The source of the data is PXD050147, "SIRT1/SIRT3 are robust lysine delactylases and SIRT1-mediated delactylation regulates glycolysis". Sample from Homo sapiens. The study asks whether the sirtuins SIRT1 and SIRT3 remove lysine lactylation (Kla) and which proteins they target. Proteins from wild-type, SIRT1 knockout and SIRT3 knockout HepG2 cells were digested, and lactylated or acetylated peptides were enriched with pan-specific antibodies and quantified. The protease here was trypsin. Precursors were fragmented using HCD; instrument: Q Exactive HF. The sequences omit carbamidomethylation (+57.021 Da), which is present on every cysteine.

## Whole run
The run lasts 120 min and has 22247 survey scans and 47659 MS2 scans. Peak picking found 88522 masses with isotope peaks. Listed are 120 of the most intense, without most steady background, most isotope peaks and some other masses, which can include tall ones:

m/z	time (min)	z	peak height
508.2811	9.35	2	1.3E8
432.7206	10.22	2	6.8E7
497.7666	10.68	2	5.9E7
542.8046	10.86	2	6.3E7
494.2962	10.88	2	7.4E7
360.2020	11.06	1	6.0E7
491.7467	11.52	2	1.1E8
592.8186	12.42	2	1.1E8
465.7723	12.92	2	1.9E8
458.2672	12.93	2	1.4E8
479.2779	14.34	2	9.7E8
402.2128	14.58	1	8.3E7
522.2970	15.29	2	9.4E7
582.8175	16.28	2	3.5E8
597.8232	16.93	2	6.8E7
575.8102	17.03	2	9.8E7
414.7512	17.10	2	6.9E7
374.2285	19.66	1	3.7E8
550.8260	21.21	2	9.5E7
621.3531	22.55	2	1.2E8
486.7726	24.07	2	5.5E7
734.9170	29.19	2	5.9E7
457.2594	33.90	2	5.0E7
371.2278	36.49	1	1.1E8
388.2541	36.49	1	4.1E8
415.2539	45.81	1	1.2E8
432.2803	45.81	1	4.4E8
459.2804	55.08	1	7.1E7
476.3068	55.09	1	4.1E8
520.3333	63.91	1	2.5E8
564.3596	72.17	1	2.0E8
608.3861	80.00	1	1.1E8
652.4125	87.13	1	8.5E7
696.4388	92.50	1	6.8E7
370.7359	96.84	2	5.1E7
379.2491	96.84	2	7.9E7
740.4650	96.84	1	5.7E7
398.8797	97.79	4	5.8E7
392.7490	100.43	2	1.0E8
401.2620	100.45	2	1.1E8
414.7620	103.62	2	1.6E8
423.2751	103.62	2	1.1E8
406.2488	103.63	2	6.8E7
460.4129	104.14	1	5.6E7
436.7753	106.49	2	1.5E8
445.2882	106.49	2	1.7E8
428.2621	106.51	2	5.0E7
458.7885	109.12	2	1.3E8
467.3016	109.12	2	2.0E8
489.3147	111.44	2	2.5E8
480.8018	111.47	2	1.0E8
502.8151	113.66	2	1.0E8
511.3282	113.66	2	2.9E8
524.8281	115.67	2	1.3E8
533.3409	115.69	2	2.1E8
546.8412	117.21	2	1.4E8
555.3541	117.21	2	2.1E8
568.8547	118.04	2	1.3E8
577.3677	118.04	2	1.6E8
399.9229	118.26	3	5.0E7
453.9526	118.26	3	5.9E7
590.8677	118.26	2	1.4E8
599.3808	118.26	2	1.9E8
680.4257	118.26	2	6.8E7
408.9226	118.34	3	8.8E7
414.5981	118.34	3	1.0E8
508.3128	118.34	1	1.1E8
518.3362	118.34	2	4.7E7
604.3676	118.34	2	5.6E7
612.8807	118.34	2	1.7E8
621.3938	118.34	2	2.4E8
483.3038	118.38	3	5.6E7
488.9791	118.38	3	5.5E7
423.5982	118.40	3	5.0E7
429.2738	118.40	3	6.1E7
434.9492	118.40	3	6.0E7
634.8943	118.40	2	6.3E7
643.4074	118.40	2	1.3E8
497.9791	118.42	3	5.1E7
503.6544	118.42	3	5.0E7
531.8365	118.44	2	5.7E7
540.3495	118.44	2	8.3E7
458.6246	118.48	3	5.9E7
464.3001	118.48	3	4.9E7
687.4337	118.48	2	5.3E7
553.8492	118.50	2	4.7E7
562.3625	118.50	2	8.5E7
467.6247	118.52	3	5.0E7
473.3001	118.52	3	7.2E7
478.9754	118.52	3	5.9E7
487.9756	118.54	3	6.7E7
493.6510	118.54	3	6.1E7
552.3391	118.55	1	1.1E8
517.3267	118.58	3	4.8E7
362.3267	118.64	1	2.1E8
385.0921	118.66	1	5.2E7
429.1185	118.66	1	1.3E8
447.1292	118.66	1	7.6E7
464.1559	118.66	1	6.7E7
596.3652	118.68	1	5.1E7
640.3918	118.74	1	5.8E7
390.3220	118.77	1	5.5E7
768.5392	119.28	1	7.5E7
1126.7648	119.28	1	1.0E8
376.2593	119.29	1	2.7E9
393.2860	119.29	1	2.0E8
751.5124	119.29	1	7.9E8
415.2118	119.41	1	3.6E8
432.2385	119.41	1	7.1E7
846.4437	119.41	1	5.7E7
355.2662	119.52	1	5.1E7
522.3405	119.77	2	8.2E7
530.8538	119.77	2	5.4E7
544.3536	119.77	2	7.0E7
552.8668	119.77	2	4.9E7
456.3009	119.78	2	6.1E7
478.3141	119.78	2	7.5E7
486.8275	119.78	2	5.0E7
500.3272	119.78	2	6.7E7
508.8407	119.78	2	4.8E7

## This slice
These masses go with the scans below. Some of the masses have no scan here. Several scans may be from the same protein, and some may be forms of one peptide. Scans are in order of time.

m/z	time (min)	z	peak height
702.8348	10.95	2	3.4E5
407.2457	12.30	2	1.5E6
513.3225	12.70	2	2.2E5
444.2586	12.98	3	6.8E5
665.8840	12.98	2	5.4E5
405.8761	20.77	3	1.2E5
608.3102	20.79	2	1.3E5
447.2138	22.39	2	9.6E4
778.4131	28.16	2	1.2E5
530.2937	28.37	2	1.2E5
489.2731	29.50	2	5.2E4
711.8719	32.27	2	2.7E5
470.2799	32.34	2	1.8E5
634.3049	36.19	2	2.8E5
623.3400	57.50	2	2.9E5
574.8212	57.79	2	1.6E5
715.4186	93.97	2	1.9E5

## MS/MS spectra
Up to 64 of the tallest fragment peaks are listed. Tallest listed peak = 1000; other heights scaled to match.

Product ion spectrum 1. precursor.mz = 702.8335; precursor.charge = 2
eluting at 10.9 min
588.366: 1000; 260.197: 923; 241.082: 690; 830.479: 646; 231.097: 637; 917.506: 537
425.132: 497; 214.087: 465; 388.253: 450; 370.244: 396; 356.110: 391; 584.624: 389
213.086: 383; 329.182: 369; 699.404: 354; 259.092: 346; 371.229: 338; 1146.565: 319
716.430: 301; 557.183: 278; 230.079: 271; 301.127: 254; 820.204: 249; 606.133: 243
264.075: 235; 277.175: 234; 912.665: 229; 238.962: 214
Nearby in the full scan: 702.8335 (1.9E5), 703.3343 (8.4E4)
Candidates, best first: {"EEDNSNQK[Lactyl]QLK": "fairly high"}
Protein: Glutamine and serine-rich protein 1 (QSER1, Q2KHR3)
Fragment ions: 260.197 -> y2; 388.253 -> y3; 588.366 -> y4; 716.430 -> y5; 830.479 -> y6; 917.506 -> y7; 1146.565 -> y9; 259.092 -> b2; 370.244 -> y3-18; 371.229 -> y3-17; 699.404 -> y5-17; 241.082 -> b2-18; 356.110 -> b3-18; 557.183 -> b5-18; 231.097 -> a2; 230.079 -> int. DN; 329.182 -> int. QK[Lactyl]

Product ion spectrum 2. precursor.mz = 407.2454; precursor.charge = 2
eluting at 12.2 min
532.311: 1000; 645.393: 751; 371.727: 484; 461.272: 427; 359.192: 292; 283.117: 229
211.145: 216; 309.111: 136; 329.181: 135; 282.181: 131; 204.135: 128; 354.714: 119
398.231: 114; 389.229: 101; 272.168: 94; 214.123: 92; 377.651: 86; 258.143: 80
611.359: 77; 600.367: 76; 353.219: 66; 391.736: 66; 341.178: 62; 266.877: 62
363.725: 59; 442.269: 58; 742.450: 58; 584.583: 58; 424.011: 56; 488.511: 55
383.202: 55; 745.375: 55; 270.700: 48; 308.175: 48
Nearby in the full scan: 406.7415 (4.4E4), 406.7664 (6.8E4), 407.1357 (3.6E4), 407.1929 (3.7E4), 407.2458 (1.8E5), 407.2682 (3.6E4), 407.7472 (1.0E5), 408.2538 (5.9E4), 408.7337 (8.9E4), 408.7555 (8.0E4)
Candidates, best first: {"APLAGK[Lactyl]GK": "fairly high"}
Protein: Probable ribosome biogenesis protein RLP24 (RSL24D1, Q9UHA3)
Fragment ions: 204.135 -> y2; 461.272 -> y4; 532.311 -> y5; 645.393 -> y6; 742.450 -> y7; 371.727 -> y7^2; 282.181 -> b3; 353.219 -> b4; 258.143 -> y5-17^2; 211.145 -> int. PL; 329.181 -> int. AGK[Lactyl]; 442.269 -> int. LAGK[Lactyl]

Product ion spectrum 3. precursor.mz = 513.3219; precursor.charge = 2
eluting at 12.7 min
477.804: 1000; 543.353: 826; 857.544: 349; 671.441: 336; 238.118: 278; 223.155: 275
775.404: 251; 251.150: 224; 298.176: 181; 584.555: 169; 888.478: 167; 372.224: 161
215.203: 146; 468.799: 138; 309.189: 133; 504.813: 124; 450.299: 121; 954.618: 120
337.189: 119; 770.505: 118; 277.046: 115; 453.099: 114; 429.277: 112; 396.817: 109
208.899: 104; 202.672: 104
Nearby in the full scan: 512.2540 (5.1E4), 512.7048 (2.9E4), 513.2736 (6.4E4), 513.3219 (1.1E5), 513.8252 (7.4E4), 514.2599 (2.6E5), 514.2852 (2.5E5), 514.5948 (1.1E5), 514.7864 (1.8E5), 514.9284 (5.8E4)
Candidates, best first: {"APSVKPK[Lactyl]VK": "medium"}
Protein: Glutamine and serine-rich protein 1 (QSER1, Q2KHR3), if the peptide is right
Fragment ions: 543.353 -> y4; 671.441 -> y5; 770.505 -> y6; 857.544 -> y7; 429.277 -> y7^2; 477.804 -> y8^2; 468.799 -> y8-18^2; 238.118 -> b3-18; 337.189 -> b4-18; 504.813 -> precursor-17^2; 298.176 -> int. PK[Lactyl]

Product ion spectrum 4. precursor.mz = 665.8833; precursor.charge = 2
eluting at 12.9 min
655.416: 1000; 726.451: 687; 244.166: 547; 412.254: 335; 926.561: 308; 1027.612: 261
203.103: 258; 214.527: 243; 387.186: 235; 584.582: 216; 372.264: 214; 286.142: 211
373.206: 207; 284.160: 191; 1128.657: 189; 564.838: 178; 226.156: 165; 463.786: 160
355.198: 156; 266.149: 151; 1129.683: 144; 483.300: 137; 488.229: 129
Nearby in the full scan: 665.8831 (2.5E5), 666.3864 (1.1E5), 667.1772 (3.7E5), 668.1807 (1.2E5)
Candidates, best first: {"TTTTK[Lactyl]APSVKPK": "fairly high"}
Protein: Glutamine and serine-rich protein 1 (QSER1, Q2KHR3)
Fragment ions: 244.166 -> y2; 372.264 -> y3; 655.416 -> y6; 726.451 -> y7; 926.561 -> y8; 463.786 -> y8^2; 1027.612 -> y9; 1128.657 -> y10; 564.838 -> y10^2; 203.103 -> b2; 226.156 -> y2-18; 286.142 -> b3-18; 387.186 -> b4-18; 266.149 -> int. PSV-18; 284.160 -> int. PSV; 355.198 -> int. APSV; 373.206 -> int. TK[Lactyl]A; 412.254 -> int. PSVK

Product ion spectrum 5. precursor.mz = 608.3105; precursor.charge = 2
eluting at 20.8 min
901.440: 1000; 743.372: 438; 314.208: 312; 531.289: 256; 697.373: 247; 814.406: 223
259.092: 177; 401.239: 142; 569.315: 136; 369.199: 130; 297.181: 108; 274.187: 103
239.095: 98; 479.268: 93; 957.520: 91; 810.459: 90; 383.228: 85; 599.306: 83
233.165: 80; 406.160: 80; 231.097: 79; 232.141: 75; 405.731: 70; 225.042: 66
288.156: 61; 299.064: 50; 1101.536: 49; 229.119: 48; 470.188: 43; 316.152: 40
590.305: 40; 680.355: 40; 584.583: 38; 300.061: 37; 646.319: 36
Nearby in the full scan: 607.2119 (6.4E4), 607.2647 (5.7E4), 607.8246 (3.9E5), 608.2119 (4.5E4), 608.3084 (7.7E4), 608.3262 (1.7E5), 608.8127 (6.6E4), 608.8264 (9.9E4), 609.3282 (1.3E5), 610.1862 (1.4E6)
Candidates, best first: {"EEFIQK[Lactyl]HGR": "fairly high"}
Protein: Signal recognition particle receptor subunit alpha (SRPRA, P08240)
Fragment ions: 232.141 -> y2; 369.199 -> y3; 569.315 -> y4; 697.373 -> y5; 810.459 -> y6; 405.731 -> y6^2; 957.520 -> y7; 479.268 -> y7^2; 259.092 -> b2; 406.160 -> b3; 231.097 -> a2; 599.306 -> precursor-18^2

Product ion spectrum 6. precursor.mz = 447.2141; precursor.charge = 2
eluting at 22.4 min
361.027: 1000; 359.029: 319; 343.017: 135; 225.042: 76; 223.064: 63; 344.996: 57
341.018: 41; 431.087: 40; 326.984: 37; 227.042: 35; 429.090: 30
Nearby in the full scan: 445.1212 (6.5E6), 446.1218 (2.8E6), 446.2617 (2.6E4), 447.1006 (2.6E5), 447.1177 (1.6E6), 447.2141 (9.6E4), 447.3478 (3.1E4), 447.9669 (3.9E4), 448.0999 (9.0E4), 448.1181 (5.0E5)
Candidates, best first: {"LCDFNPK": "low"}
Protein: Clathrin light chain A (CLTA, P09496) (or a close relative), if the peptide is right
Fragment ions: nothing assigned

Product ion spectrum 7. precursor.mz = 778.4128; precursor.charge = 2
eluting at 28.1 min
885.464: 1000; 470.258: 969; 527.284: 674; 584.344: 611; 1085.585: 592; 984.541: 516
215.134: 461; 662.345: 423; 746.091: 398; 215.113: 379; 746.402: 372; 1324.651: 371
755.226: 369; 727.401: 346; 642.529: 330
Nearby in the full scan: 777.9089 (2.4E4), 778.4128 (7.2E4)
Candidates, best first: {"NVQQTVSAK[Lactyl]GPPEK at M+1": "low"}
Protein: Mediator of RNA polymerase II transcription subunit 6 (MED6, O75586), if the peptide is right
Fragment ions: 470.258 -> y4; 527.284 -> y5; 727.401 -> y6; 885.464 -> y8; 984.541 -> y9; 1085.585 -> y10; 662.345 -> y12-18^2

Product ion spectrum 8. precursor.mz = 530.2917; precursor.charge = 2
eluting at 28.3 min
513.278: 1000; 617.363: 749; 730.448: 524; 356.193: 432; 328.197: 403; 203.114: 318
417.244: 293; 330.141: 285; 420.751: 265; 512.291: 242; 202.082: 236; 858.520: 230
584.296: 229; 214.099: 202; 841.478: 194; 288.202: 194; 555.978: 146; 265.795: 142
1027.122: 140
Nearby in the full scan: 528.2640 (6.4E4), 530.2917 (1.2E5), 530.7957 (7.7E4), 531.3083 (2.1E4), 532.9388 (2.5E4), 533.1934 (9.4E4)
Candidates, best first: {"SNQLK[Lactyl]EIR": "fairly high"}
Protein: Nuclear receptor coactivator 7 (NCOA7, Q8NI08)
Fragment ions: 288.202 -> y2; 417.244 -> y3; 617.363 -> y4; 730.448 -> y5; 202.082 -> b2; 330.141 -> b3; 841.478 -> y6-17; 420.751 -> y6-18^2; 356.193 -> int. NQL

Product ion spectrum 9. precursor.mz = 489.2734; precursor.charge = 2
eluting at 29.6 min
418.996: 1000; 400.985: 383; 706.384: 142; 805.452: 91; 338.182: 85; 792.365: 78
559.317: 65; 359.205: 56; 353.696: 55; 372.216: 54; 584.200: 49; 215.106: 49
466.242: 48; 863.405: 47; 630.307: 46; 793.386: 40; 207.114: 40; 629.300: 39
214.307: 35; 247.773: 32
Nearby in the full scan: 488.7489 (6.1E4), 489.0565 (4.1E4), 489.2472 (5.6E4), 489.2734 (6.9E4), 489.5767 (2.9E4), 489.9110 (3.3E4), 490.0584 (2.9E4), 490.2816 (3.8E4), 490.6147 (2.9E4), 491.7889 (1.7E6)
Candidates, best first: {"ATVFK[Lactyl]SPR": "fairly high"}
Protein: UBX domain-containing protein 2B (UBXN2B, Q14CS0)
Fragment ions: 359.205 -> y3; 559.317 -> y4; 805.452 -> y6; 706.384 -> b6; 353.696 -> b6^2

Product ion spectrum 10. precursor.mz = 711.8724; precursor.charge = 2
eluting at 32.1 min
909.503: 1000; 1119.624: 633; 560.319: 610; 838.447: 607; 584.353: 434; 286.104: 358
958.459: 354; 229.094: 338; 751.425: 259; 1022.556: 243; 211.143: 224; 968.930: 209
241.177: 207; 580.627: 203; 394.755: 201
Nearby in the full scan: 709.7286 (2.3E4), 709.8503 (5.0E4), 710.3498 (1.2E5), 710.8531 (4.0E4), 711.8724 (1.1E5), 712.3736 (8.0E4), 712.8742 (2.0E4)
Candidates, best first: {"TSDPLASK[Lactyl]TTTTK": "very low"}
Protein: Glutamine and serine-rich protein 1 (QSER1, Q2KHR3), if the peptide is right
Fragment ions: 751.425 -> y6; 838.447 -> y7; 909.503 -> y8; 1022.556 -> y9; 1119.624 -> y10; 560.319 -> y10^2; 286.104 -> b3-18; 211.143 -> int. PL

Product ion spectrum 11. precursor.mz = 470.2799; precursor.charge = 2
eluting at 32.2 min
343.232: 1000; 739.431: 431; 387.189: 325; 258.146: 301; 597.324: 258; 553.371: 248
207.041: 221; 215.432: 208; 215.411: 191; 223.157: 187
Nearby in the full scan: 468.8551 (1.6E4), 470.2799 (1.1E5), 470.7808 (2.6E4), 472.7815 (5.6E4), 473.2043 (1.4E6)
Candidates, best first: {"K[Lactyl]GEPLPVK": "fairly high"}
Protein: Nuclear receptor coactivator 7 (NCOA7, Q8NI08)
Fragment ions: 343.232 -> y3; 553.371 -> y5; 739.431 -> y7; 258.146 -> b2; 387.189 -> b3; 597.324 -> b5

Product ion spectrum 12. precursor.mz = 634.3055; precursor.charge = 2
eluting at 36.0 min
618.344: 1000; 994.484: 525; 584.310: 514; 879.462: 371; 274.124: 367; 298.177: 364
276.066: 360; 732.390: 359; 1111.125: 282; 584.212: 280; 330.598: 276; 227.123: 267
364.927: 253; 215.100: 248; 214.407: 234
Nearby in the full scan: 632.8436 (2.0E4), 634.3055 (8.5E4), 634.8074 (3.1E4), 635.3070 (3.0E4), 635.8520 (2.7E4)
Candidates, best first: {"LCDFNPK[Lactyl]SSK": "very low"}
Protein: Clathrin light chain A (CLTA, P09496) (or a close relative), if the peptide is right
Fragment ions: 618.344 -> y5; 732.390 -> y6; 879.462 -> y7; 994.484 -> y8; 274.124 -> b2; 276.066 -> int. CD; 298.177 -> int. PK[Lactyl]

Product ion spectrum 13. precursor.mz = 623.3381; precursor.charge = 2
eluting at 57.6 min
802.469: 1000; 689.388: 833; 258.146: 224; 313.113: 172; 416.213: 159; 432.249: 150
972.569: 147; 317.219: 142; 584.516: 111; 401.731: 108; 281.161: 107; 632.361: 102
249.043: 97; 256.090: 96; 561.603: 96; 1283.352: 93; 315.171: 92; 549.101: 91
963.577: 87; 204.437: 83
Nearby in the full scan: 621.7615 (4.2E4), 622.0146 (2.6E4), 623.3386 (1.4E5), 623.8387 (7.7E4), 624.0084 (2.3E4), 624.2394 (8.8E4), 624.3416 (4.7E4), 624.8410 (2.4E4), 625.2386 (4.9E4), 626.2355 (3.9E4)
Candidates, best first: {"GESGILGK[Lactyl]DGLK": "fairly high"}
Protein: U4/U6 small nuclear ribonucleoprotein Prp4 (PRPF4, O43172)
Fragment ions: 317.219 -> y3; 432.249 -> y4; 632.361 -> y5; 689.388 -> y6; 802.469 -> y7; 401.731 -> y7^2; 972.569 -> y9; 256.090 -> b3-18; 313.113 -> b4-18; 258.146 -> int. GK[Lactyl]

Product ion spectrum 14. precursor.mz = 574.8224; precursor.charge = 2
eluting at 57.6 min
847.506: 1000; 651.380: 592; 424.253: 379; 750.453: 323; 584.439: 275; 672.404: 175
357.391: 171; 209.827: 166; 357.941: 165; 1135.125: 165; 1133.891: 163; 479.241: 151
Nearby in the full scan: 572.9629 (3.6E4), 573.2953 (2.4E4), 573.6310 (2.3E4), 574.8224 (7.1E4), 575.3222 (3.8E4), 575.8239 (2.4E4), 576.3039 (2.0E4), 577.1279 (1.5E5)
Candidates, best first: {"SDVPVYLK[Lactyl]R": "low"}
Protein: Centrosomal protein of 170 kDa (CEP170, Q5SW79), if the peptide is right
Fragment ions: 651.380 -> y4; 750.453 -> y5; 847.506 -> y6; 424.253 -> y6^2; 479.241 -> b8-17^2

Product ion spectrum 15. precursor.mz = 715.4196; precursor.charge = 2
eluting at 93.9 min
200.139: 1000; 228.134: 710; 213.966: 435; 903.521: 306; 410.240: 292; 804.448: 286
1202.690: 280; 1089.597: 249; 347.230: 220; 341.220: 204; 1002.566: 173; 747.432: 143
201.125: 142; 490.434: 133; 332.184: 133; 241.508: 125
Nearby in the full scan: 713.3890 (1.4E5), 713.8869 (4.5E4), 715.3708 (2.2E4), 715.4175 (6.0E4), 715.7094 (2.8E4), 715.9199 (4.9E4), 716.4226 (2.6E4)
Candidates, best first: {"NILSVVGTDALK[Lactyl]K": "fairly high"}
Protein: U4/U6 small nuclear ribonucleoprotein Prp4 (PRPF4, O43172)
Fragment ions: 347.230 -> y2; 747.432 -> y6; 804.448 -> y7; 903.521 -> y8; 1002.566 -> y9; 1089.597 -> y10; 1202.690 -> y11; 228.134 -> b2; 341.220 -> b3; 410.240 -> b4-18; 200.139 -> a2; 201.125 -> int. LS

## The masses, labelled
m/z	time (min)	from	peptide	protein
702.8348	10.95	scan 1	EEDNSNQK[Lactyl]QLK	QSER1
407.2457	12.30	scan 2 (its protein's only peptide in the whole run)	APLAGK[Lactyl]GK	RSL24D1 (rests on one peptide)
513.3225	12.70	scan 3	APSVKPK[Lactyl]VK (uncertain)	QSER1, if the peptide is right
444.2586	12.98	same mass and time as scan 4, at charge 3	TTTTK[Lactyl]APSVKPK	QSER1
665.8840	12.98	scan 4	TTTTK[Lactyl]APSVKPK	QSER1
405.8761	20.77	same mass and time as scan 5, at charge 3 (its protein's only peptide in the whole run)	EEFIQK[Lactyl]HGR	SRPRA (rests on one peptide)
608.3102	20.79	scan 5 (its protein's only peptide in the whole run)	EEFIQK[Lactyl]HGR	SRPRA (rests on one peptide)
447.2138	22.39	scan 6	LCDFNPK (uncertain)	CLTA (or a close relative), if the peptide is right
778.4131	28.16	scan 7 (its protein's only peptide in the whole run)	NVQQTVSAK[Lactyl]GPPEK at M+1 (only a guess)	MED6, if the peptide is right (rests on one peptide)
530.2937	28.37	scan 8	SNQLK[Lactyl]EIR	NCOA7
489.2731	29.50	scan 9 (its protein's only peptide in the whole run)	ATVFK[Lactyl]SPR	UBXN2B (rests on one peptide)
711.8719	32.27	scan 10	TSDPLASK[Lactyl]TTTTK (only a guess)	QSER1, if the peptide is right
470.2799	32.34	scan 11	K[Lactyl]GEPLPVK	NCOA7
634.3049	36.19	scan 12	LCDFNPK[Lactyl]SSK (only a guess)	CLTA (or a close relative), if the peptide is right
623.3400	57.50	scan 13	GESGILGK[Lactyl]DGLK	PRPF4
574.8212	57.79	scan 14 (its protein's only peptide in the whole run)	SDVPVYLK[Lactyl]R (only a guess)	CEP170, if the peptide is right (rests on one peptide)
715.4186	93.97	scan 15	NILSVVGTDALK[Lactyl]K	PRPF4

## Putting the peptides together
- Scans 1 and 4: 2 peptides of Glutamine and serine-rich protein 1 (QSER1, Q2KHR3). These scans cover residues 1084-1094 and 1475-1486 of its 1735 residues. Scans 3 and 10 may belong here too.
- Scans 8 and 11: 2 peptides of Nuclear receptor coactivator 7 (NCOA7, Q8NI08). These scans cover residues 73-80 and 585-592 of its 942 residues.
- Scans 13 and 15: 2 peptides of U4/U6 small nuclear ribonucleoprotein Prp4 (PRPF4, O43172). These scans cover residues 46-57 and 135-147 of its 522 residues.